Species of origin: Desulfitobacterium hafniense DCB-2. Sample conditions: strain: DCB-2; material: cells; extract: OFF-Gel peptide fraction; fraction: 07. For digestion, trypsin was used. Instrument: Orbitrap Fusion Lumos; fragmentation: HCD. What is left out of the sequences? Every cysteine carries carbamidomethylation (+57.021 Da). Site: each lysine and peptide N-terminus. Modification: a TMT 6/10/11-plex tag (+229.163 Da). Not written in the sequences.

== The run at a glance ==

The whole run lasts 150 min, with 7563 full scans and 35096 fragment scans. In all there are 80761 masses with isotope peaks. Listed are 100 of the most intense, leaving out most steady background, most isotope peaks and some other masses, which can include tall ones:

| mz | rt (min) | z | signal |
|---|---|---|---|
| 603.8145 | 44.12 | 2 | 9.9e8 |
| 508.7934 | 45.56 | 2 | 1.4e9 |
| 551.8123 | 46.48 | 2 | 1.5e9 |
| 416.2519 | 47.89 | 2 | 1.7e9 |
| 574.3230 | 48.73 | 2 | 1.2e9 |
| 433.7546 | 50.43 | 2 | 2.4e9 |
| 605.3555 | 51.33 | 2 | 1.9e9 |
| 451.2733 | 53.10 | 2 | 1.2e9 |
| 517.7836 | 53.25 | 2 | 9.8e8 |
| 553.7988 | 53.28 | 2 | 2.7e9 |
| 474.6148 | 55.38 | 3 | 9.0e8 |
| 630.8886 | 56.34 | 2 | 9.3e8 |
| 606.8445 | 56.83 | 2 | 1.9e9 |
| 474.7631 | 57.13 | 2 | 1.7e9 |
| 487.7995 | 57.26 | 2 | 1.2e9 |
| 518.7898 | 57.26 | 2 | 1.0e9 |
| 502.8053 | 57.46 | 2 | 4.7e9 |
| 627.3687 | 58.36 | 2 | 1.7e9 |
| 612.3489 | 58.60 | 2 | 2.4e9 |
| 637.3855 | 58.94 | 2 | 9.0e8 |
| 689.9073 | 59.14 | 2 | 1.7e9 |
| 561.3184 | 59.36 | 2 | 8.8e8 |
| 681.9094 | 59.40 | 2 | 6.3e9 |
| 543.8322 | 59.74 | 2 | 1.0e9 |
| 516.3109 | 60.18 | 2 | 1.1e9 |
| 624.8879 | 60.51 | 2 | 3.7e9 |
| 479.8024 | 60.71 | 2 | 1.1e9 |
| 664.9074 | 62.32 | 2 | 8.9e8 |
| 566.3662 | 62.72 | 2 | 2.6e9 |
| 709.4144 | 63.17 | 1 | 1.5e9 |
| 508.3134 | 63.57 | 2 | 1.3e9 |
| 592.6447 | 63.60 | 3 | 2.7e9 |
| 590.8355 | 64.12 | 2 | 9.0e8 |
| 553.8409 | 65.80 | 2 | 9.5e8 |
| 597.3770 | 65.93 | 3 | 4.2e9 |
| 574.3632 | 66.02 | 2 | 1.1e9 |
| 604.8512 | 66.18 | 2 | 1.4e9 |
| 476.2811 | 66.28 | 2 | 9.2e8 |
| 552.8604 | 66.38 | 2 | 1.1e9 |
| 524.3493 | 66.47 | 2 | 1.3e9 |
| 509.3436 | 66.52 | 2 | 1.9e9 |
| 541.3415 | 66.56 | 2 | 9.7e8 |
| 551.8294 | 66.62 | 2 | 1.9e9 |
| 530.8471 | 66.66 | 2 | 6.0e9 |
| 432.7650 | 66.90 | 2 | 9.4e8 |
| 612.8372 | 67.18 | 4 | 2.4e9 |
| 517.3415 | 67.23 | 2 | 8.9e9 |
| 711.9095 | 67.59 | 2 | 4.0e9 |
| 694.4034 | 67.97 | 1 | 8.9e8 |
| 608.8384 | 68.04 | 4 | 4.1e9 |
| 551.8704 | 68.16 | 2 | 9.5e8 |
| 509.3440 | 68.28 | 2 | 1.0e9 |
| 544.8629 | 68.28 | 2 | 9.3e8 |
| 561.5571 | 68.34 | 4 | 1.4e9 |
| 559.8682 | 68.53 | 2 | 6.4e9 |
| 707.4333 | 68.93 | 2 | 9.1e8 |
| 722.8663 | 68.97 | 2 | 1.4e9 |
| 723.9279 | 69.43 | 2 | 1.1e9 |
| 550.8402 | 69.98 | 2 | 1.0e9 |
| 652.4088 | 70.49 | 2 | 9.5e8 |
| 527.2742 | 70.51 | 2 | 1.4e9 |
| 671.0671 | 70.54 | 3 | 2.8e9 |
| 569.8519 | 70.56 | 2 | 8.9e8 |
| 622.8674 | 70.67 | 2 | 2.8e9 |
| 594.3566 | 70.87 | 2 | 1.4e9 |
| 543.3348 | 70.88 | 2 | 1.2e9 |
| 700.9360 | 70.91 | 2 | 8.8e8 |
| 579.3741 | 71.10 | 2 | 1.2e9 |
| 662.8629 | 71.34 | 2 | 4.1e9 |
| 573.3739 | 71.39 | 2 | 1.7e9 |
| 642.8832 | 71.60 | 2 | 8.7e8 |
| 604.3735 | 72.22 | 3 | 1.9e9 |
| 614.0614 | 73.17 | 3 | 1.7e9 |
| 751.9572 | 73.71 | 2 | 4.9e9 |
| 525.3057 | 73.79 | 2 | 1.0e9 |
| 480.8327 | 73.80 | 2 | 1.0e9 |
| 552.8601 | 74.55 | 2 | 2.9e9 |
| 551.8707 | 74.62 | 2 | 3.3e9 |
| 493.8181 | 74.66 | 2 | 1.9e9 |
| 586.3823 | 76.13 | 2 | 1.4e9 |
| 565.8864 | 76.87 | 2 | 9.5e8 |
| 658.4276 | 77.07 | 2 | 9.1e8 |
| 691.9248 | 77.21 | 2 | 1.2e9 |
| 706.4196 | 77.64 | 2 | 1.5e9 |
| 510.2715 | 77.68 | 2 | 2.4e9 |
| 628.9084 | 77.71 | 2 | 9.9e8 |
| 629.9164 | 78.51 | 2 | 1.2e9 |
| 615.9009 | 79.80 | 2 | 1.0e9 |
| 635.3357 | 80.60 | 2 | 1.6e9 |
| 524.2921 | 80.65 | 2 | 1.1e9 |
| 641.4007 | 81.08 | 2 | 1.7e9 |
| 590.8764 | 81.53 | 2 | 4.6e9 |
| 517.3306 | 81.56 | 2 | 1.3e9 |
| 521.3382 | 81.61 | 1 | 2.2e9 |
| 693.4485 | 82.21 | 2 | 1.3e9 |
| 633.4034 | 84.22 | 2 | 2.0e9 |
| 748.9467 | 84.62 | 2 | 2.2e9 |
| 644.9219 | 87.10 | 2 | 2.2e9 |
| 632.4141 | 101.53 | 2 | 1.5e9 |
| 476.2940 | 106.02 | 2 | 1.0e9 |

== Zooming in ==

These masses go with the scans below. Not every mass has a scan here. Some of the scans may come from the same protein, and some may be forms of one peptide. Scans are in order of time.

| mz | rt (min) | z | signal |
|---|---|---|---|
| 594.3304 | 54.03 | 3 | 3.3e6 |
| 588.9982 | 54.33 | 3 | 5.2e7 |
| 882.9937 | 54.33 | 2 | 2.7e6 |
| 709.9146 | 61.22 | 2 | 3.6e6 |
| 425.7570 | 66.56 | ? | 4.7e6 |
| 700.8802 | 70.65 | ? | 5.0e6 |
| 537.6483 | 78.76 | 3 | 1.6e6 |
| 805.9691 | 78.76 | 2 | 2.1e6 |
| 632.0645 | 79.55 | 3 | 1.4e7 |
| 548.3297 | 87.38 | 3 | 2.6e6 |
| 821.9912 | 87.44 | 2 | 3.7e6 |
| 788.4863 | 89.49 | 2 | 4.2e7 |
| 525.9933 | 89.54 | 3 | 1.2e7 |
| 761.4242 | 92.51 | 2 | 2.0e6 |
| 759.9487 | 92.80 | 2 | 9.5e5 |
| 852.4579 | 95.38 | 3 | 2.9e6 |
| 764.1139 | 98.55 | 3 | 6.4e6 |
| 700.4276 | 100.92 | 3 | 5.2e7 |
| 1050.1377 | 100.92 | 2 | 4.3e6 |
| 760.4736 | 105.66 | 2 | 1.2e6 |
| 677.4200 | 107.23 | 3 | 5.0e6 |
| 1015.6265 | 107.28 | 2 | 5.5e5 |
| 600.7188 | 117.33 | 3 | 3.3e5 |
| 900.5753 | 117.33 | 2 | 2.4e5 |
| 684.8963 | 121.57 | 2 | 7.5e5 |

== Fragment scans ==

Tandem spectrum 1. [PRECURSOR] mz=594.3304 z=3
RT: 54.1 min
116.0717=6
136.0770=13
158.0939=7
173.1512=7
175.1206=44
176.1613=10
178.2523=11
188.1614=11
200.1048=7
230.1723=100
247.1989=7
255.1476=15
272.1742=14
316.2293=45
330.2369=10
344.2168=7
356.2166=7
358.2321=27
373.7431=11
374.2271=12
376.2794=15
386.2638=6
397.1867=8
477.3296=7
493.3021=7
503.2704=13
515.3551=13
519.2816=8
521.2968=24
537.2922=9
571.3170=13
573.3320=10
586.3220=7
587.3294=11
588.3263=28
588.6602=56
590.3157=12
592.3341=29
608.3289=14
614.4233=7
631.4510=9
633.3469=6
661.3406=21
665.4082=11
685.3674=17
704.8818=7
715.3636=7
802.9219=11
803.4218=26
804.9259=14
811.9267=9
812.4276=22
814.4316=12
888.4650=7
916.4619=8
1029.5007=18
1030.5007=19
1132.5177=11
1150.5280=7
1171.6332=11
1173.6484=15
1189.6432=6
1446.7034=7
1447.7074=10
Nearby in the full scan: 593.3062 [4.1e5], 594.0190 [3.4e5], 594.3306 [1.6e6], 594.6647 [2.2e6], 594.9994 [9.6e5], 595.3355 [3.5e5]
Ions assigned:
- 175.1206: y1 +R
- 631.4510: y3 +VK
- 316.2293: y3++
- 373.7431: y4++ +D
- 1189.6432: y8
- 358.2321: b1 +Q
- 521.2968: b2 +Y
- 592.3341: b3 +A
- 1150.5280: b8
- 158.0939: y1-NH3
- 515.3551: y2-NH3
- 614.4233: y3-NH3
- 1171.6332: y8-H2O
- 586.3220: y8-H2O++
- 1132.5177: b8-H2O
- 330.2369: a1
- 493.3021: a2
- 588.3263: precursor-H2O+++
- 588.6602: precursor-NH3+++
- 136.0770: immonium Y
- 230.1723: tag ion
Best match: QYAP[+15.9949]SNEDVKR (prob. 35%)
Source protein: Abortive phage infection protein C-terminal domain-containing protein (Dhaf_2826, B8FXD1), if the peptide is right

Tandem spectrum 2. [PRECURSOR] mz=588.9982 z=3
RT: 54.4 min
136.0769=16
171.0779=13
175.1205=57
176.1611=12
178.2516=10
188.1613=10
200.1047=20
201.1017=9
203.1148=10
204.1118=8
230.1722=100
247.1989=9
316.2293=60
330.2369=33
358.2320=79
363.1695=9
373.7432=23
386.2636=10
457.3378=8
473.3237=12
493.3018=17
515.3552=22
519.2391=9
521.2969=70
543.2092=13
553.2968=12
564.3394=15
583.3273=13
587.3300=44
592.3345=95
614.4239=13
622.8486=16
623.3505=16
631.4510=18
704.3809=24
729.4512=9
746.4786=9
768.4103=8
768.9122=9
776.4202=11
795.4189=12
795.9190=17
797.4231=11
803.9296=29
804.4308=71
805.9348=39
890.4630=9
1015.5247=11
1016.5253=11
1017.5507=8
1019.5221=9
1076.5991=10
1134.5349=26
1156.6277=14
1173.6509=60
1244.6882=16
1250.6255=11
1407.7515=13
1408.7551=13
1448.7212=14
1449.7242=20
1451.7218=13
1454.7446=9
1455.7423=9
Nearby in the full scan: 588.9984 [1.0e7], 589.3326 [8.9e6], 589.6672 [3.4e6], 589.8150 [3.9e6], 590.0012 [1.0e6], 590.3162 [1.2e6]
Ions assigned:
- 175.1205: y1 +R
- 631.4510: y3 +VK
- 316.2293: y3++
- 746.4786: y4 +D
- 373.7432: y4++
- 1076.5991: y7 +SNE
- 1173.6509: y8 +P
- 587.3300: y8++
- 1244.6882: y9 +A
- 622.8486: y9++
- 1407.7515: y10 +Y
- 704.3809: y10++
- 358.2320: b1 +Q
- 521.2969: b2 +Y
- 592.3345: b3 +A
- 776.4202: b5 +PS
- 890.4630: b6 +N
- 1134.5349: b8 +ED
- 515.3552: y2-NH3
- 614.4239: y3-NH3
- 729.4512: y4-NH3
- 1156.6277: y8-NH3
- 330.2369: a1
- 493.3018: a2
- 564.3394: a3
- 583.3273: precursor-NH3+++
- 457.3378: internal VK
- 543.2092: internal PSNED
- 136.0769: immonium Y
- 230.1722: tag ion
- 623.3505: y9++ isotope
- 1408.7551: y10 isotope
Best match: QYAPSNEDVKR (prob. 99%)
Source protein: Abortive phage infection protein C-terminal domain-containing protein (Dhaf_2826, B8FXD1)

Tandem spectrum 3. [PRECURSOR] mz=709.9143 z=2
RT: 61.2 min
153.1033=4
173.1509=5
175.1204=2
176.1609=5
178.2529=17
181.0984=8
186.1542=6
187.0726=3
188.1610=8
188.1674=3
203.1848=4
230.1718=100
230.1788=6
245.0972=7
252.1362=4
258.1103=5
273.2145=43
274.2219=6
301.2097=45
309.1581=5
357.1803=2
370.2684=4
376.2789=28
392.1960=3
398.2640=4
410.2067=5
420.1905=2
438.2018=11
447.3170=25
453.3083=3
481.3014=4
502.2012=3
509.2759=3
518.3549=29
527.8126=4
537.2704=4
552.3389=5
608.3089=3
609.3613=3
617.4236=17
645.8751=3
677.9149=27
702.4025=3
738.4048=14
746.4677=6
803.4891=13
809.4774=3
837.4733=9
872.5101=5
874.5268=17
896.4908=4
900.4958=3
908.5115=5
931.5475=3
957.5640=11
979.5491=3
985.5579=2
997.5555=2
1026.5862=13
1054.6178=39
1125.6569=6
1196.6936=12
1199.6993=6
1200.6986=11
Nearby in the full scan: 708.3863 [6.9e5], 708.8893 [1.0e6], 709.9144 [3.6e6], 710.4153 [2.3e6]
Ions assigned:
- 376.2789: y1 +K
- 447.3170: y2 +A
- 518.3549: y3 +A
- 617.4236: y4 +V
- 746.4677: y5 +E
- 803.4891: y6 +G
- 874.5268: y7 +A
- 301.2097: b1 +A
- 398.2640: b2 +P
- 957.5640: y8-CH4SO
- 1054.6178: y9-CH4SO
- 481.3014: b3-CH4SO
- 552.3389: b4-CH4SO
- 609.3613: b5-CH4SO
- 738.4048: b6-CH4SO
- 837.4733: b7-CH4SO
- 908.5115: b8-CH4SO
- 979.5491: b9-CH4SO
- 273.2145: a1
- 370.2684: a2
- 677.9149: precursor-CH4SO++
- 258.1103: internal AGE
- 357.1803: internal AGEV
- 502.2012: internal PM[+15.9949]AGE
- 230.1718: tag ion
Best match: APM[+15.9949]AGEVAAK (prob. 99%)
Source protein: Secretion protein HlyD family protein (Dhaf_2016, B8FRD8)

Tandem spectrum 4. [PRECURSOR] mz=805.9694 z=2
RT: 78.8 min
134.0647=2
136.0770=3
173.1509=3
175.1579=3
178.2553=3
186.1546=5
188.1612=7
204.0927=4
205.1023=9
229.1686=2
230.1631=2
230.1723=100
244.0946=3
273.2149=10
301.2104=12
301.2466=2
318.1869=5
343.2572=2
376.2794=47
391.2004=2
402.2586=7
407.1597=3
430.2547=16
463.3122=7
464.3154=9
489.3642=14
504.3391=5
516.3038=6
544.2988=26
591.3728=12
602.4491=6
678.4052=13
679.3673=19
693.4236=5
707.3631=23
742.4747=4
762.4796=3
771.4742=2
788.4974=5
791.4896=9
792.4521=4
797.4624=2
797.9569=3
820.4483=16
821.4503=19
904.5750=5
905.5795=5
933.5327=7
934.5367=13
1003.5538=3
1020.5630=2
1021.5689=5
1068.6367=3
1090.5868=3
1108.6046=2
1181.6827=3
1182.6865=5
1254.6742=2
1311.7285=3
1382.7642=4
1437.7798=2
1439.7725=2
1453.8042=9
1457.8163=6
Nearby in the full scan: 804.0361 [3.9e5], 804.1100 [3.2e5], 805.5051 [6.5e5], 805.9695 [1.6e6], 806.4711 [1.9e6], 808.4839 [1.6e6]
Ions assigned:
- 376.2794: y1 +K
- 504.3391: y2 +Q
- 591.3728: y3 +S
- 678.4052: y4 +S
- 791.4896: y5 +L
- 904.5750: y6 +L
- 1181.6827: y8 +NY
- 301.2104: b1 +A
- 430.2547: b2 +E
- 544.2988: b3 +N
- 707.3631: b4 +Y
- 820.4483: b5 +L
- 933.5327: b6 +L
- 1020.5630: b7 +S
- 273.2149: a1
- 402.2586: a2
- 516.3038: a3
- 679.3673: a4
- 792.4521: a5
- 797.4624: precursor-NH3++
- 244.0946: internal EN
- 391.2004: internal NYL
- 407.1597: internal ENY
- 136.0770: immonium Y
- 230.1723: tag ion
- 797.9569: precursor-NH3++ isotope
- 905.5795: y6 isotope
Best match: AENYLLSSQK (prob. 99%)
Source protein: AAA+ ATPase domain-containing protein (Dhaf_3284, B8G2F2)

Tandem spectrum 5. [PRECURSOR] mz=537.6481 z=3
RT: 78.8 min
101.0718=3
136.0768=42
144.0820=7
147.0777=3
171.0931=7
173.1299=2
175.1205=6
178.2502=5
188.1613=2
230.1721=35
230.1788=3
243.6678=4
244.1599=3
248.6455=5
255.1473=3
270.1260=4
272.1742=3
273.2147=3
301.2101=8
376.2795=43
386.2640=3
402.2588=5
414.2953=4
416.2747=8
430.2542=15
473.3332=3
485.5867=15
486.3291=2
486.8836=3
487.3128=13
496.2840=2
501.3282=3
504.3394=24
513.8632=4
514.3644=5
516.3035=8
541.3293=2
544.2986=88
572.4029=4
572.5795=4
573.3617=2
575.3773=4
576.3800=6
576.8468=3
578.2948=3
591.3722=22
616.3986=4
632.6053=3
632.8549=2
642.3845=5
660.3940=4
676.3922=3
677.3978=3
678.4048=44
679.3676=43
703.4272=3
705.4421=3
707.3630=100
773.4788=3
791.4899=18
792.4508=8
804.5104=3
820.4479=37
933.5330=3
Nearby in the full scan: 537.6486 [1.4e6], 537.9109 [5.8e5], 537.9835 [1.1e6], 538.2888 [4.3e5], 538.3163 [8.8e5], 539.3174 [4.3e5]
Same neutral mass as scan 4, in a different charge state and at about the same time. Shared peaks include that scan's b4, b5, b6, y1, y2, y3, y4 and y5.
Ions assigned:
- 376.2795: y1 +K
- 504.3394: y2 +Q
- 591.3722: y3 +S
- 678.4048: y4 +S
- 791.4899: y5 +L
- 301.2101: b1 +A
- 430.2542: b2 +E
- 544.2986: b3 +N
- 707.3630: b4 +Y
- 820.4479: b5 +L
- 933.5330: b6 +L
- 486.3291: y2-H2O
- 487.3128: y2-NH3
- 244.1599: y2-NH3++
- 573.3617: y3-H2O
- 660.3940: y4-H2O
- 773.4788: y5-H2O
- 273.2147: a1
- 402.2588: a2
- 516.3035: a3
- 679.3676: a4
- 792.4508: a5
- 101.0718: immonium Q
- 136.0768: immonium Y
- 230.1721: tag ion
Best match: AENYLLSSQK (prob. 99%)
Source protein: AAA+ ATPase domain-containing protein (Dhaf_3284, B8G2F2)

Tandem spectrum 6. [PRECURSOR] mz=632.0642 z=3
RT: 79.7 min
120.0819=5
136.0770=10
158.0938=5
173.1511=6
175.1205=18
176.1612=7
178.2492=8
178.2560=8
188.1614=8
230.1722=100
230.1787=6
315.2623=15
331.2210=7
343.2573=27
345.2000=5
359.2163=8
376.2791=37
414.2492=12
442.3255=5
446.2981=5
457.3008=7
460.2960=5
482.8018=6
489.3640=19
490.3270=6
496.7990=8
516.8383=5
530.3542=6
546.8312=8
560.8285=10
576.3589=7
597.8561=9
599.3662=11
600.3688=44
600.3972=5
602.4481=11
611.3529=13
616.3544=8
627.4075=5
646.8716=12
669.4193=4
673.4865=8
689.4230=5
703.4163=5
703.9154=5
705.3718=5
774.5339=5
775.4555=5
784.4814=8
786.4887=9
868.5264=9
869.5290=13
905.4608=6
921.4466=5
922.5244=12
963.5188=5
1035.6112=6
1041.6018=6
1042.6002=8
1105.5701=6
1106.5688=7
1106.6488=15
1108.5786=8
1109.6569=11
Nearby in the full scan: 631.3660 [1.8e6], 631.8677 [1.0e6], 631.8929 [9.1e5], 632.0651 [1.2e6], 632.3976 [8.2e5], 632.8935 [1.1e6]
Ions assigned:
- 376.2791: y1 +K
- 489.3640: y2 +L
- 602.4481: y3 +I
- 673.4865: y4 +A
- 774.5339: y5 +T
- 359.2163: b1 +E
- 496.7990: b4++ +KFE
- 560.8285: b5++ +Q
- 611.3529: b6++ +T
- 646.8716: b7++ +A
- 703.4163: b8++ +I
- 331.2210: a1
- 120.0819: immonium F
- 230.1722: tag ion
- 703.9154: b8++ isotope
Best match: EKFEQTAILK (prob. 99%)
Source protein: Abortive phage infection protein C-terminal domain-containing protein (Dhaf_2826, B8FXD1)
Probable co-eluting peptide: LFAQAEK (2+), giving b2 490.3270, y3 576.3589, b4 689.4230, y5 775.4555, y6 922.5244

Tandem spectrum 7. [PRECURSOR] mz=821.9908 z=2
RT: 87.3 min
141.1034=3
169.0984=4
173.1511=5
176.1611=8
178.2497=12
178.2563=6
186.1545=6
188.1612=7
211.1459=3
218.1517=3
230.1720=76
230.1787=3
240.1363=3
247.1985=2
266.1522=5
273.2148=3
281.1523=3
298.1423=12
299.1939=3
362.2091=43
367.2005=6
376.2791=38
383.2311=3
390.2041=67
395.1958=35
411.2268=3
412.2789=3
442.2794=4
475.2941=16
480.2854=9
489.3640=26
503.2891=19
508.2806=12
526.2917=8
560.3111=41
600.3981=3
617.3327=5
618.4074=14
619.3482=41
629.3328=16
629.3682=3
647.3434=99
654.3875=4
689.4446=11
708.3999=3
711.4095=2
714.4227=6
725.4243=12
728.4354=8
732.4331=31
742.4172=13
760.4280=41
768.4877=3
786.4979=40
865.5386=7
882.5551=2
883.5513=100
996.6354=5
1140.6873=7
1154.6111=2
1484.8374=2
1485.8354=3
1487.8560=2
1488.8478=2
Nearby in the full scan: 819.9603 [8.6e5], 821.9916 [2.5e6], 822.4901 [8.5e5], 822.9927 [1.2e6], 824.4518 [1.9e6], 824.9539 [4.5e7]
Ions assigned:
- 376.2791: y1 +K
- 489.3640: y2 +I
- 618.4074: y3 +E
- 689.4446: y4 +A
- 786.4979: y5 +P
- 883.5513: y6 +P
- 442.2794: y6++
- 996.6354: y7 +L
- 1140.6873: y9 +GS
- 390.2041: b1 +C
- 503.2891: b2 +I
- 560.3111: b3 +G
- 647.3434: b4 +S
- 760.4280: b5 +L
- 1154.6111: b9
- 600.3981: y3-H2O
- 768.4877: y5-H2O
- 865.5386: y6-H2O
- 629.3328: b4-H2O
- 742.4172: b5-H2O
- 362.2091: a1
- 475.2941: a2
- 619.3482: a4
- 732.4331: a5
- 141.1034: internal PA-CO
- 169.0984: internal PA
- 211.1459: internal LP
- 266.1522: internal PPA
- 298.1423: internal PAE
- 395.1958: internal PPAE
- 411.2268: internal PAEI
- 508.2806: internal PPAEI
- 230.1720: tag ion
Best match: CIGSLPPAEIK (prob. 99%)
Source protein: Abortive phage infection protein C-terminal domain-containing protein (Dhaf_2826, B8FXD1)

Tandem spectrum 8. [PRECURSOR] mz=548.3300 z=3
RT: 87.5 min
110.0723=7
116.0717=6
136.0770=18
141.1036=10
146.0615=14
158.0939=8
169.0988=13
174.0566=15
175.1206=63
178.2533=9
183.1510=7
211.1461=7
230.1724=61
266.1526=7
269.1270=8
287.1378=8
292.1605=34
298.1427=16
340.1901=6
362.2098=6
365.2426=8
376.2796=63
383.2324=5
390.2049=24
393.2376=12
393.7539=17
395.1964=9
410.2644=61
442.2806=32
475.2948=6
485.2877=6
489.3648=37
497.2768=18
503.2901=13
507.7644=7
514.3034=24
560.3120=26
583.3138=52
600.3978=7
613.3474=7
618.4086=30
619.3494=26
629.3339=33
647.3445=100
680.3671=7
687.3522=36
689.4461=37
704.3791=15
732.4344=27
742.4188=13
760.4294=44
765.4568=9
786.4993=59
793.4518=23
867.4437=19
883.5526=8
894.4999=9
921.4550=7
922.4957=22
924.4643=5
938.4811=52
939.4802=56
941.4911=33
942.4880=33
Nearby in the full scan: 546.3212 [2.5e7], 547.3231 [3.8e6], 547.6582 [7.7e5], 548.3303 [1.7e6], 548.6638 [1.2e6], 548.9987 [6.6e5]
The same neutral mass as scan 7, in a different charge state and at about the same time. The peaks in common include that scan's b5, y1, y2, y3, y4, y5, y6 and y6++.
Ions assigned:
- 376.2796: y1 +K
- 489.3648: y2 +I
- 618.4086: y3 +E
- 689.4461: y4 +A
- 786.4993: y5 +P
- 393.7539: y5++
- 883.5526: y6 +P
- 442.2806: y6++
- 390.2049: b1 +C
- 503.2901: b2 +I
- 560.3120: b3 +G
- 647.3445: b4 +S
- 760.4294: b5 +L
- 600.3978: y3-H2O
- 629.3339: b4-H2O
- 742.4188: b5-H2O
- 362.2098: a1
- 475.2948: a2
- 619.3494: a4
- 732.4344: a5
- 266.1526: internal PPA
- 298.1427: internal PAE
- 395.1964: internal PPAE
- 230.1724: tag ion
Best match: CIGSLPPAEIK (prob. 99%)
Source protein: Abortive phage infection protein C-terminal domain-containing protein (Dhaf_2826, B8FXD1)

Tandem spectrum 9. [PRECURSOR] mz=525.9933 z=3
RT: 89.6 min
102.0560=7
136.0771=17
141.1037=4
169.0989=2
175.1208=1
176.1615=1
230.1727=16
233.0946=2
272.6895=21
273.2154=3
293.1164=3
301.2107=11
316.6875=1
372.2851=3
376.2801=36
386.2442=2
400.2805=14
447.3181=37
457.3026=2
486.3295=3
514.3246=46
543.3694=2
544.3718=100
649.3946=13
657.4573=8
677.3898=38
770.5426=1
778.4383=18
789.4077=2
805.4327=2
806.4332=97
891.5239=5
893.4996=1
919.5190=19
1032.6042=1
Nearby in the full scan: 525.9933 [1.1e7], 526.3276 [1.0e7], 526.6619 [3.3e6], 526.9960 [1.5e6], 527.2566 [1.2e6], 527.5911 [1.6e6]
Ions assigned:
- 376.2801: y1 +K
- 447.3181: y2 +A
- 544.3718: y3 +P
- 272.6895: y3++
- 657.4573: y4 +L
- 770.5426: y5 +I
- 301.2107: b1 +A
- 400.2805: b2 +V
- 514.3246: b3 +N
- 677.3898: b4 +Y
- 806.4332: b5 +E
- 919.5190: b6 +I
- 1032.6042: b7 +L
- 789.4077: b5-NH3
- 273.2154: a1
- 372.2851: a2
- 486.3295: a3
- 649.3946: a4
- 778.4383: a5
- 891.5239: a6
- 141.1037: internal PA-CO
- 169.0989: internal PA
- 293.1164: internal YE
- 102.0560: immonium E
- 136.0771: immonium Y
- 230.1727: tag ion
Best match: AVNYEILPAK (prob. 99%)
Source protein: Abortive phage infection protein C-terminal domain-containing protein (Dhaf_2826, B8FXD1)

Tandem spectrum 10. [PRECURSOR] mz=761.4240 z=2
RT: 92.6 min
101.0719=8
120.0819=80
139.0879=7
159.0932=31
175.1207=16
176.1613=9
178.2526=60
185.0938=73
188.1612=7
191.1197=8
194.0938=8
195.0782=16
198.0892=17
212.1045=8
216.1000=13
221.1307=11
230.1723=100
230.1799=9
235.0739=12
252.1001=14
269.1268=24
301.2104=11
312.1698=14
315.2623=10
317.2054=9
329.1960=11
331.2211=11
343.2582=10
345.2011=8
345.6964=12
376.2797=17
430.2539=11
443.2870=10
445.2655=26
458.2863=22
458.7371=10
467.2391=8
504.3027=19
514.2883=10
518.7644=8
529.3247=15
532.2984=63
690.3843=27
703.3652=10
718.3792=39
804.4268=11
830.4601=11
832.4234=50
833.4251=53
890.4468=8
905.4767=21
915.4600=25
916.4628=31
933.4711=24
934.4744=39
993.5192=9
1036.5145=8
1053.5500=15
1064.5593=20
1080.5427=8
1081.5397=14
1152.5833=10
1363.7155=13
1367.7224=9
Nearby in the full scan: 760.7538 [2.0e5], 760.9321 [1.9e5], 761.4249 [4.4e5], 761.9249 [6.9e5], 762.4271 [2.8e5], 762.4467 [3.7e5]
Ions assigned:
- 175.1207: y1 +R
- 329.1960: y3 +PG
- 830.4601: y8
- 993.5192: y9 +Y
- 1064.5593: y10 +A
- 343.2582: b1 +L
- 458.2863: b2 +D
- 529.3247: b3 +A
- 312.1698: y3-NH3
- 315.2623: a1
- 120.0819: immonium F
- 230.1723: tag ion
Best match: LDAYPGVTFPGR (prob. 99%)
Source protein: Secretion protein HlyD family protein (Dhaf_2016, B8FRD8)

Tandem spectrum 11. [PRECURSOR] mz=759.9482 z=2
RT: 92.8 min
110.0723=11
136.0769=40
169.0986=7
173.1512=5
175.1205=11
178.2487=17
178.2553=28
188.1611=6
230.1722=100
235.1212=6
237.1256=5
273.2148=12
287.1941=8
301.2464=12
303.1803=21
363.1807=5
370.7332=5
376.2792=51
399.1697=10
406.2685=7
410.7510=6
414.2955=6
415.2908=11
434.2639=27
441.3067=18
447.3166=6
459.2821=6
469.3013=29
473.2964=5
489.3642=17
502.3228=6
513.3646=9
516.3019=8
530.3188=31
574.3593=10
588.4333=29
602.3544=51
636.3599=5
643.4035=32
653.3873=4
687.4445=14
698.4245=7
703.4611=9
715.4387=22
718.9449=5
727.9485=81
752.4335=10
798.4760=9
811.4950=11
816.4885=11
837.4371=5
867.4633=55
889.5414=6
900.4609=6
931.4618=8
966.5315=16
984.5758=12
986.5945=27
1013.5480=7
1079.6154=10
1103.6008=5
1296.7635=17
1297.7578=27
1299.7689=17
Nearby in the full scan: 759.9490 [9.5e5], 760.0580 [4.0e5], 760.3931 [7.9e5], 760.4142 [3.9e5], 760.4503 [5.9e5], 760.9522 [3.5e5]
Ions assigned: none
Best match: none found

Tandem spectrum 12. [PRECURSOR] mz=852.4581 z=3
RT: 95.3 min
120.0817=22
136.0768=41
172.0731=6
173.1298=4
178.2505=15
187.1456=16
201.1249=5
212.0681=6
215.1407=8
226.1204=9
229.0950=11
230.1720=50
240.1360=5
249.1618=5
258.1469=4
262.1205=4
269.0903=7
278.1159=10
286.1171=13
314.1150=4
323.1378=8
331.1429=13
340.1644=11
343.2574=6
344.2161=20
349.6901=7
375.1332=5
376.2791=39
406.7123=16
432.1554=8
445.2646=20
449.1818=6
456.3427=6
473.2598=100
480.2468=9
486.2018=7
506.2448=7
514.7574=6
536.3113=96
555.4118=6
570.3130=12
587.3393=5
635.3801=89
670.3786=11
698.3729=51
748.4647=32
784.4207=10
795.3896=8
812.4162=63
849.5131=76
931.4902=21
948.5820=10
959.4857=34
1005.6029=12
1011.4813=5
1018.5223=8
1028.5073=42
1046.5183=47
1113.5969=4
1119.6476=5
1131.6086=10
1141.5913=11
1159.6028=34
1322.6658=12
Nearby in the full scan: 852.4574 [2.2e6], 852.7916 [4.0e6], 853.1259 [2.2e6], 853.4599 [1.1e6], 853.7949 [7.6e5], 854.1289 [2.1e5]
Ions assigned:
- 376.2791: y1 +K
- 536.3113: y2 +C
- 635.3801: y3 +V
- 748.4647: y4 +I
- 849.5131: y5 +T
- 948.5820: y6 +V
- 1005.6029: y7 +G
- 1119.6476: y8 +N
- 344.2161: b1 +N
- 473.2598: b2 +E
- 570.3130: b3 +P
- 698.3729: b4 +Q
- 812.4162: b5 +N
- 959.4857: b6 +F
- 1046.5183: b7 +S
- 1159.6028: b8 +L
- 1322.6658: b9 +Y
- 795.3896: b5-NH3
- 1028.5073: b7-H2O
- 1141.5913: b8-H2O
- 445.2646: a2
- 670.3786: a4
- 784.4207: a5
- 931.4902: a6
- 1018.5223: a7
- 1131.6086: a8
- 172.0731: internal NG
- 173.1298: internal SL-CO
- 187.1456: internal TI-CO
- 201.1249: internal SL
- 215.1407: internal TI
- 226.1204: internal PQ
- 229.0950: internal NN
- 240.1360: internal GVT-H2O
- 258.1469: internal GVT
- 262.1205: internal NF
- 278.1159: internal YN
- 286.1171: internal NNG
- 340.1644: internal PQN
- 449.1818: internal YNNG
- 120.0817: immonium F
- 136.0768: immonium Y
- 230.1720: tag ion
Best match: NEPQNFSLYNNGVTIVCK (prob. 99%)
Source protein: Abortive phage infection protein C-terminal domain-containing protein (Dhaf_2826, B8FXD1)

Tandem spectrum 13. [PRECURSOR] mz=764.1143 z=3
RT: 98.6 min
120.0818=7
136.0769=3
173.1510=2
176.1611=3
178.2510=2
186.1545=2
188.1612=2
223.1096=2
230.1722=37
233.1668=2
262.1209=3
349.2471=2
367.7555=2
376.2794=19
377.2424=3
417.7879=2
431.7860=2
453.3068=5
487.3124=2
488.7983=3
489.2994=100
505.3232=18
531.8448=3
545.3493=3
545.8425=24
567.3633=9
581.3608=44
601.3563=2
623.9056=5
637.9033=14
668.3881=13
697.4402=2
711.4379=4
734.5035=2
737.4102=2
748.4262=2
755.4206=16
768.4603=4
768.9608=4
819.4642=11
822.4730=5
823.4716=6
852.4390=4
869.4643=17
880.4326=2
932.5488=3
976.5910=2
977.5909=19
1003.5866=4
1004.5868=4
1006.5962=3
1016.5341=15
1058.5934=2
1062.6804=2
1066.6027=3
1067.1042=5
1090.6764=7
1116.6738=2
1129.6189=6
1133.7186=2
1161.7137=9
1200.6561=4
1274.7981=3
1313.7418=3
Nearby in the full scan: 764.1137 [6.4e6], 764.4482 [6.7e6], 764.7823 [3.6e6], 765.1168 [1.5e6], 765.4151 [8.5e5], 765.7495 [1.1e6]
Ions assigned:
- 376.2794: y1 +K
- 505.3232: y2 +E
- 668.3881: y3 +Y
- 755.4206: y4 +S
- 869.4643: y5 +N
- 1016.5341: y6 +F
- 1129.6189: y7 +L
- 1200.6561: y8 +A
- 1313.7418: y9 +I
- 377.2424: b1 +F
- 734.5035: b2 +K
- 367.7555: b2++
- 431.7860: b3++ +Q
- 977.5909: b4 +D
- 489.2994: b4++
- 1090.6764: b5 +I
- 545.8425: b5++
- 1161.7137: b6 +A
- 581.3608: b6++
- 1274.7981: b7 +L
- 637.9033: b7++
- 711.4379: b8++ +F
- 768.4603: b9++ +N
- 487.3124: y2-H2O
- 737.4102: y4-H2O
- 852.4390: y5-NH3
- 349.2471: a1
- 1062.6804: a5
- 1133.7186: a6
- 262.1209: internal FN
- 601.3563: internal KQD
- 120.0818: immonium F
- 136.0769: immonium Y
- 230.1722: tag ion
- 768.9608: b9++ isotope
Best match: FKQDIALFNSYEK (prob. 99%)
Source protein: Abortive phage infection protein C-terminal domain-containing protein (Dhaf_2826, B8FXD1)

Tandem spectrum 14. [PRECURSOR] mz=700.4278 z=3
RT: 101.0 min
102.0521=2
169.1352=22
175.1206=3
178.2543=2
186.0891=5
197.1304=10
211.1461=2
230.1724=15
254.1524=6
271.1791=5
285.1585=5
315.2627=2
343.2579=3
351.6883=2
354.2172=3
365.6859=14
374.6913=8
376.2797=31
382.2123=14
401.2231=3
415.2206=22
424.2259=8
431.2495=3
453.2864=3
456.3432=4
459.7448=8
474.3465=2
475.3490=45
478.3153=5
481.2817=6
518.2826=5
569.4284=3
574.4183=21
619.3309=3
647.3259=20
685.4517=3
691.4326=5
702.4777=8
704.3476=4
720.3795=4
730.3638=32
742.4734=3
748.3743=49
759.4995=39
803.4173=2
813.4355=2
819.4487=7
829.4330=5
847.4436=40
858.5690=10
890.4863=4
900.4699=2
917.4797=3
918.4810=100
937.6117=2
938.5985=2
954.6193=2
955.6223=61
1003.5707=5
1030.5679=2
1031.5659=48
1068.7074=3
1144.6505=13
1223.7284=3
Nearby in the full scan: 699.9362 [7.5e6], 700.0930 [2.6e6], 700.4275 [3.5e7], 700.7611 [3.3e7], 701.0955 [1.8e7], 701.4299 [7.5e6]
Ions assigned:
- 376.2797: y1 +K
- 475.3490: y2 +V
- 574.4183: y3 +V
- 702.4777: y4 +Q
- 759.4995: y5 +G
- 858.5690: y6 +V
- 955.6223: y7 +P
- 478.3153: y7++
- 1068.7074: y8 +L
- 431.2495: b2 +SN
- 518.2826: b3 +S
- 647.3259: b4 +E
- 748.3743: b5 +T
- 847.4436: b6 +V
- 918.4810: b7 +A
- 1031.5659: b8 +L
- 1144.6505: b9 +L
- 685.4517: y4-NH3
- 742.4734: y5-NH3
- 938.5985: y7-NH3
- 730.3638: b5-H2O
- 829.4330: b6-H2O
- 900.4699: b7-H2O
- 619.3309: a4
- 720.3795: a5
- 819.4487: a6
- 890.4863: a7
- 1003.5707: a8
- 169.1352: internal PV-CO
- 186.0891: internal GQ
- 197.1304: internal PV
- 211.1461: internal LP
- 254.1524: internal PVG
- 285.1585: internal VGQ
- 382.2123: internal PVGQ
- 481.2817: internal PVGQV
- 230.1724: tag ion
Best match: SNSETVALLPVGQVVK (prob. 99%)
Source protein: Abortive phage infection protein C-terminal domain-containing protein (Dhaf_2826, B8FXD1)

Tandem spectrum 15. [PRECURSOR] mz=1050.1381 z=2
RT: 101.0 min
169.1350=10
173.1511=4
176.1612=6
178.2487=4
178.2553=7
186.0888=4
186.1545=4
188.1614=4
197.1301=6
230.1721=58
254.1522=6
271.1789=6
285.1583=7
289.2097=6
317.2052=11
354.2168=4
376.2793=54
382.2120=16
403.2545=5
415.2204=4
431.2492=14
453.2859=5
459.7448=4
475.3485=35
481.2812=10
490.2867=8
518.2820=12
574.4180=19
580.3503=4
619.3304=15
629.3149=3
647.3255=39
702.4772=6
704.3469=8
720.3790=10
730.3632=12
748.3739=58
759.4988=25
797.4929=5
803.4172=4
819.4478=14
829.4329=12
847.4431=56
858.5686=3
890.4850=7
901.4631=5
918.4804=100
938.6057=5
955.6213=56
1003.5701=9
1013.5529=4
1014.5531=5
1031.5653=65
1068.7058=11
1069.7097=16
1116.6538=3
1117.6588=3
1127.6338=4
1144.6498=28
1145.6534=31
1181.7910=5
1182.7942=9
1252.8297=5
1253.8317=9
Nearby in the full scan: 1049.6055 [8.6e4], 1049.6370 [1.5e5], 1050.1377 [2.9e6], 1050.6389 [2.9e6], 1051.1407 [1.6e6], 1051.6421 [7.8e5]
Same neutral mass as scan 14, in a different charge state and at about the same time. Shared peaks include that scan's y1, y2, y3, y4, y5, y6, y7 and y8.
Ions assigned:
- 376.2793: y1 +K
- 475.3485: y2 +V
- 574.4180: y3 +V
- 702.4772: y4 +Q
- 759.4988: y5 +G
- 858.5686: y6 +V
- 955.6213: y7 +P
- 1068.7058: y8 +L
- 1181.7910: y9 +L
- 1252.8297: y10 +A
- 317.2052: b1 +S
- 431.2492: b2 +N
- 518.2820: b3 +S
- 647.3255: b4 +E
- 748.3739: b5 +T
- 847.4431: b6 +V
- 918.4804: b7 +A
- 1031.5653: b8 +L
- 1144.6498: b9 +L
- 629.3149: b4-H2O
- 730.3632: b5-H2O
- 829.4329: b6-H2O
- 1013.5529: b8-H2O
- 1127.6338: b9-NH3
- 289.2097: a1
- 403.2545: a2
- 490.2867: a3
- 619.3304: a4
- 720.3790: a5
- 819.4478: a6
- 890.4850: a7
- 1003.5701: a8
- 1116.6538: a9
- 169.1350: internal PV-CO
- 186.0888: internal GQ
- 197.1301: internal PV
- 254.1522: internal PVG
- 285.1583: internal VGQ
- 382.2120: internal PVGQ
- 481.2812: internal PVGQV
- 580.3503: internal PVGQVV
- 230.1721: tag ion
- 1014.5531: b8-H2O isotope
- 1117.6588: a9 isotope
- 1145.6534: b9 isotope
Best match: SNSETVALLPVGQVVK (prob. 99%)
Source protein: Abortive phage infection protein C-terminal domain-containing protein (Dhaf_2826, B8FXD1)

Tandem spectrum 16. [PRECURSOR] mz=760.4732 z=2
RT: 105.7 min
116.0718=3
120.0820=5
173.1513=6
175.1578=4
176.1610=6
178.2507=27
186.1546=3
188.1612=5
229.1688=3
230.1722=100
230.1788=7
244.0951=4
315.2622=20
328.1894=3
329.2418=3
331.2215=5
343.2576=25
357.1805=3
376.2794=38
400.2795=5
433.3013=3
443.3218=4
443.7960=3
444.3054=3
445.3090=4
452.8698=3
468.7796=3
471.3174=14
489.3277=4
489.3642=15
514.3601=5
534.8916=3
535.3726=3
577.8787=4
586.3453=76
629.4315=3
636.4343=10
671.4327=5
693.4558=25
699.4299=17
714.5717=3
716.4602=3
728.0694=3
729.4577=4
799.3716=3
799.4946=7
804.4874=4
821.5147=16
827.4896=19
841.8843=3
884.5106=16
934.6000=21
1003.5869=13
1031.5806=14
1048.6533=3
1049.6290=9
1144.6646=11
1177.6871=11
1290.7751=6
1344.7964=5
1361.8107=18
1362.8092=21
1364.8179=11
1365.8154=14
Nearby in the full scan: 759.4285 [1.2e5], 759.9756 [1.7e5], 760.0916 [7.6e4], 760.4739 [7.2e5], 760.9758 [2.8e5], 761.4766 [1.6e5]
Ions assigned:
- 376.2794: y1 +K
- 489.3642: y2 +L
- 636.4343: y3 +F
- 693.4558: y4 +G
- 821.5147: y5 +Q
- 934.6000: y6 +I
- 1049.6290: y7 +D
- 1177.6871: y8 +Q
- 343.2576: b1 +L
- 471.3174: b2 +Q
- 586.3453: b3 +D
- 699.4299: b4 +I
- 827.4896: b5 +Q
- 884.5106: b6 +G
- 1031.5806: b7 +F
- 1144.6646: b8 +L
- 804.4874: y5-NH3
- 315.2622: a1
- 443.3218: a2
- 671.4327: a4
- 799.4946: a5
- 1003.5869: a7
- 244.0951: internal QD
- 357.1805: internal QDI
- 120.0820: immonium F
- 230.1722: tag ion
Best match: LQDIQGFLK (prob. 99%)
Source protein: Putative rRNA methylase (Dhaf_3485, B8FQ42)

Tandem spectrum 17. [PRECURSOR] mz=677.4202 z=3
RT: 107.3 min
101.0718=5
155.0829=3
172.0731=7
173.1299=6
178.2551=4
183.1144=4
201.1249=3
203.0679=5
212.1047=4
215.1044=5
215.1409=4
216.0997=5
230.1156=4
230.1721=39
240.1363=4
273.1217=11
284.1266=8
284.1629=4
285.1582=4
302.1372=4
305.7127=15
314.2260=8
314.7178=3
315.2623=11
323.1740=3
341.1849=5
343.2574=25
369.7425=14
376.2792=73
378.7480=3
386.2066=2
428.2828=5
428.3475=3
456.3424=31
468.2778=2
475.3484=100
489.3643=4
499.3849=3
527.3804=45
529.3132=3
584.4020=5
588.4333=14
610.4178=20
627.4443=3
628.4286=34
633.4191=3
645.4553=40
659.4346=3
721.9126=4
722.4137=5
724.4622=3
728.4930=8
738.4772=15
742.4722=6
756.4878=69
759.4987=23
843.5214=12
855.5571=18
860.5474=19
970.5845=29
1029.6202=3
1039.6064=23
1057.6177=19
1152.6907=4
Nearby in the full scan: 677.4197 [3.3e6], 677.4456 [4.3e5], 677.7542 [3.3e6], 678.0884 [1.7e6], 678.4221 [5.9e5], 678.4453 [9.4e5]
Ions assigned:
- 376.2792: y1 +K
- 475.3484: y2 +V
- 588.4333: y3 +I
- 645.4553: y4 +G
- 759.4987: y5 +N
- 860.5474: y6 +T
- 343.2574: b1 +I
- 456.3424: b2 +I
- 527.3804: b3 +A
- 628.4286: b4 +T
- 756.4878: b5 +Q
- 855.5571: b6 +V
- 970.5845: b7 +D
- 1057.6177: b8 +S
- 627.4443: y4-H2O
- 314.7178: y4-NH3++
- 742.4722: y5-NH3
- 843.5214: y6-NH3
- 610.4178: b4-H2O
- 738.4772: b5-H2O
- 1039.6064: b8-H2O
- 1152.6907: b9-H2O
- 315.2623: a1
- 428.3475: a2
- 499.3849: a3
- 728.4930: a5
- 1029.6202: a8
- 172.0731: internal NG
- 173.1299: internal SL-CO
- 183.1144: internal SL-H2O
- 201.1249: internal SL
- 203.0679: internal DS
- 212.1047: internal TQ-H2O
- 215.1044: internal VD
- 215.1409: internal LT
- 216.0997: internal TN
- 230.1156: internal TQ
- 273.1217: internal TNG
- 284.1266: internal VDS-H2O
- 285.1582: internal NGI
- 302.1372: internal VDS
- 386.2066: internal LTNG
- 101.0718: immonium Q
- 230.1721: tag ion
Best match: IIATQVDSLTNGIVK (prob. 99%)
Source protein: Abortive phage infection protein C-terminal domain-containing protein (Dhaf_2826, B8FXD1)

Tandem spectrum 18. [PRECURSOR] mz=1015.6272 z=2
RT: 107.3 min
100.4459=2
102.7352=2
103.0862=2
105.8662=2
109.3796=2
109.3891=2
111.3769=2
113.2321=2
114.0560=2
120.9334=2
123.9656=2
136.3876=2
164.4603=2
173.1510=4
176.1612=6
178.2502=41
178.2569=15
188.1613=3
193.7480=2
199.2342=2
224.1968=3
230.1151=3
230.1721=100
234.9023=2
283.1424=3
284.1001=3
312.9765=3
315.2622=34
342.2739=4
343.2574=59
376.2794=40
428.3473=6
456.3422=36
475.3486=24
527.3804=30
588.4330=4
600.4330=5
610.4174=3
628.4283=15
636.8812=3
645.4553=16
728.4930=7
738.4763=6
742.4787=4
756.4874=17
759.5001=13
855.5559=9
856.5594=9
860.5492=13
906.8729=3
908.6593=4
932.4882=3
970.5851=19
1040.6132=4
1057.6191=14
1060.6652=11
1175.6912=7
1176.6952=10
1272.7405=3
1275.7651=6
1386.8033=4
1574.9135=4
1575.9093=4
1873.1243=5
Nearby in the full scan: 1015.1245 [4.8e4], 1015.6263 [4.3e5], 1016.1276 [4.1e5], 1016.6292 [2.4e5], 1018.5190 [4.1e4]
Same neutral mass as scan 17, in a different charge state and at about the same time. Recurring here: that scan's b7, b8, y1, y2, y3, y4, y5 and y6.
Ions assigned:
- 376.2794: y1 +K
- 475.3486: y2 +V
- 588.4330: y3 +I
- 645.4553: y4 +G
- 759.5001: y5 +N
- 860.5492: y6 +T
- 1060.6652: y8 +SL
- 1175.6912: y9 +D
- 1574.9135: y13
- 343.2574: b1 +I
- 456.3422: b2 +I
- 527.3804: b3 +A
- 628.4283: b4 +T
- 756.4874: b5 +Q
- 855.5559: b6 +V
- 970.5851: b7 +D
- 1057.6191: b8 +S
- 742.4787: y5-NH3
- 610.4174: b4-H2O
- 738.4763: b5-H2O
- 315.2622: a1
- 428.3473: a2
- 600.4330: a4
- 728.4930: a5
- 230.1151: internal TQ
- 230.1721: tag ion
- 856.5594: b6 isotope
- 1575.9093: y13 isotope
Best match: IIATQVDSLTNGIVK (prob. 99%)
Source protein: Abortive phage infection protein C-terminal domain-containing protein (Dhaf_2826, B8FXD1)

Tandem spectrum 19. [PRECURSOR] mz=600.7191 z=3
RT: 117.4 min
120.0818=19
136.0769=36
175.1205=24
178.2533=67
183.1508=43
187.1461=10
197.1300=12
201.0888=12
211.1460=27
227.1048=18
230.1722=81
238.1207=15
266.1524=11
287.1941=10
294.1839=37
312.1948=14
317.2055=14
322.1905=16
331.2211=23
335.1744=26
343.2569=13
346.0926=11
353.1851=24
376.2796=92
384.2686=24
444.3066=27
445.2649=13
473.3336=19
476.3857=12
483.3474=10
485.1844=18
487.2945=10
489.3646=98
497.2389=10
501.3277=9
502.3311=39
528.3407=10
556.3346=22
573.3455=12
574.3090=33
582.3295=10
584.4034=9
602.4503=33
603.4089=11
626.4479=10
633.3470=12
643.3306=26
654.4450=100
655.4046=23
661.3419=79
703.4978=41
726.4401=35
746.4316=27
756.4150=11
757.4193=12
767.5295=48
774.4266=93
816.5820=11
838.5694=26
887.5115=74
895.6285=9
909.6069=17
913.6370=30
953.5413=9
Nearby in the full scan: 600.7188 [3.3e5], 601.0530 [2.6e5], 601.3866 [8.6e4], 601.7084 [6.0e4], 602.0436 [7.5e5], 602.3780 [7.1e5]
Ions assigned:
- 376.2796: y1 +K
- 489.3646: y2 +L
- 602.4503: y3 +L
- 703.4978: y4 +T
- 816.5820: y5 +L
- 913.6370: y6 +P
- 317.2055: b1 +S
- 445.2649: b2 +Q
- 574.3090: b3 +E
- 661.3419: b4 +S
- 774.4266: b5 +I
- 887.5115: b6 +L
- 895.6285: y6-H2O
- 643.3306: b4-H2O
- 756.4150: b5-H2O
- 633.3470: a4
- 746.4316: a5
- 294.1839: internal PLT-H2O
- 312.1948: internal PLT
- 230.1722: tag ion
Best match: SQESILPLTLLK (prob. 99%)
Source protein: Transcriptional regulator, LysR family (Dhaf_0573, B8FUZ3)

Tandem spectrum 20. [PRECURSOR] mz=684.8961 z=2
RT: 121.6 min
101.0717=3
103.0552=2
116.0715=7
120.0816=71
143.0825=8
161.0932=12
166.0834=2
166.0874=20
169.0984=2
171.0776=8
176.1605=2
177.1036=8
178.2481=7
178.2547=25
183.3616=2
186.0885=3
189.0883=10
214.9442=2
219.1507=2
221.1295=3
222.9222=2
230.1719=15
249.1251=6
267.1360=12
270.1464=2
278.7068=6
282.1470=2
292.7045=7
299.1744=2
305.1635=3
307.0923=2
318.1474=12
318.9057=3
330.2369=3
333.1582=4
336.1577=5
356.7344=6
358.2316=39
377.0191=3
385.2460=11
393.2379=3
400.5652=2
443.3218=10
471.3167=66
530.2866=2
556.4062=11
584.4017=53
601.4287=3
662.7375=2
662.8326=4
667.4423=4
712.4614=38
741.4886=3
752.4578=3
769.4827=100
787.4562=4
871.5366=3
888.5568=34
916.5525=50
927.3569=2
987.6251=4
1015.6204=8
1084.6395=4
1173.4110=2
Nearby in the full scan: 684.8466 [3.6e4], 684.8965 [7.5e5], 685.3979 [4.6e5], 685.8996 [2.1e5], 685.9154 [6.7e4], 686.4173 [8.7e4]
Ions assigned:
- 166.0874: y1 +F
- 267.1360: y2 +T
- 358.2316: b1 +Q
- 471.3167: b2 +L
- 584.4017: b3 +I
- 712.4614: b4 +Q
- 769.4827: b5 +G
- 916.5525: b6 +F
- 1015.6204: b7 +V
- 249.1251: y2-H2O
- 336.1577: y3-H2O
- 752.4578: b5-NH3
- 1084.6395: b8-H2O
- 330.2369: a1
- 443.3218: a2
- 556.4062: a3
- 741.4886: a5
- 888.5568: a6
- 987.6251: a7
- 161.0932: internal ST-CO
- 171.0776: internal ST-H2O
- 186.0885: internal QG
- 189.0883: internal ST
- 299.1744: internal IQG
- 333.1582: internal QGF
- 101.0717: immonium Q
- 120.0816: immonium F
- 230.1719: tag ion
Best match: QLIQGFVSTF (prob. 99%)
Source protein: Abortive phage infection protein C-terminal domain-containing protein (Dhaf_2826, B8FXD1)

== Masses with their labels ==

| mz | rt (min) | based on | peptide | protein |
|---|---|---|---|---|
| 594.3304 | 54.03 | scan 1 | QYAP[+15.9949]SNEDVKR (only a guess) | Abortive phage infection protein C-terminal domain-containing protein (B8FXD1), if the peptide is right |
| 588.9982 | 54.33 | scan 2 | QYAPSNEDVKR | Abortive phage infection protein C-terminal domain-containing protein (B8FXD1) |
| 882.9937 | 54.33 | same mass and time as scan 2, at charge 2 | QYAPSNEDVKR | Abortive phage infection protein C-terminal domain-containing protein (B8FXD1) |
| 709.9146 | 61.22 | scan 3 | APM[+15.9949]AGEVAAK | Secretion protein HlyD family protein (B8FRD8) |
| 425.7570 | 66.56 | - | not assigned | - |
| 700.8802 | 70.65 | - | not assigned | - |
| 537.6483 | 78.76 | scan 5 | AENYLLSSQK | AAA+ ATPase domain-containing protein (B8G2F2) |
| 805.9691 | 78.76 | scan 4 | AENYLLSSQK | AAA+ ATPase domain-containing protein (B8G2F2) |
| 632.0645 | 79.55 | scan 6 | EKFEQTAILK | Abortive phage infection protein C-terminal domain-containing protein (B8FXD1) |
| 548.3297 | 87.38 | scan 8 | CIGSLPPAEIK | Abortive phage infection protein C-terminal domain-containing protein (B8FXD1) |
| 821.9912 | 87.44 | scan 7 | CIGSLPPAEIK | Abortive phage infection protein C-terminal domain-containing protein (B8FXD1) |
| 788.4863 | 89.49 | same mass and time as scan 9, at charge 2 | AVNYEILPAK | Abortive phage infection protein C-terminal domain-containing protein (B8FXD1) |
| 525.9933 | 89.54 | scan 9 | AVNYEILPAK | Abortive phage infection protein C-terminal domain-containing protein (B8FXD1) |
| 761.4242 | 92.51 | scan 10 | LDAYPGVTFPGR | Secretion protein HlyD family protein (B8FRD8) |
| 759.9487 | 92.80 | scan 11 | not assigned | - |
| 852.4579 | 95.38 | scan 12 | NEPQNFSLYNNGVTIVCK | Abortive phage infection protein C-terminal domain-containing protein (B8FXD1) |
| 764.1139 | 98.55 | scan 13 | FKQDIALFNSYEK | Abortive phage infection protein C-terminal domain-containing protein (B8FXD1) |
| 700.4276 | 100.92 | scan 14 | SNSETVALLPVGQVVK | Abortive phage infection protein C-terminal domain-containing protein (B8FXD1) |
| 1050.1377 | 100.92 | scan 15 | SNSETVALLPVGQVVK | Abortive phage infection protein C-terminal domain-containing protein (B8FXD1) |
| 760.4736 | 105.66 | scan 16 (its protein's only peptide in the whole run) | LQDIQGFLK | Putative rRNA methylase (B8FQ42) (rests on one peptide) |
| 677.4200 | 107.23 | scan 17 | IIATQVDSLTNGIVK | Abortive phage infection protein C-terminal domain-containing protein (B8FXD1) |
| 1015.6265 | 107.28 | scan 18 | IIATQVDSLTNGIVK | Abortive phage infection protein C-terminal domain-containing protein (B8FXD1) |
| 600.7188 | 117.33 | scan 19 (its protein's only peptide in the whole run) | SQESILPLTLLK | Transcriptional regulator, LysR family (B8FUZ3) (rests on one peptide) |
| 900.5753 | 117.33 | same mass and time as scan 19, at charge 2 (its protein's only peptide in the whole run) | SQESILPLTLLK | Transcriptional regulator, LysR family (B8FUZ3) (rests on one peptide) |
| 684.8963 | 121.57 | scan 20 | QLIQGFVSTF | Abortive phage infection protein C-terminal domain-containing protein (B8FXD1) |

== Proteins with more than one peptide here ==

- Scans 2, 6, 7, 8, 9, 12, 13, 14, 15, 17, 18 and 20: 9 peptides of Abortive phage infection protein C-terminal domain-containing protein (Dhaf_2826, B8FXD1). These scans cover residues 106-115, 128-138, 184-196, 224-234, 288-305, 350-364, 425-434, 581-596 and 635-644 of its 659 residues. Scan 1 may belong here too.
- Scans 3 and 10: 2 peptides of Secretion protein HlyD family protein (Dhaf_2016, B8FRD8). These scans cover residues 159-170 and 412-421 of its 517 residues.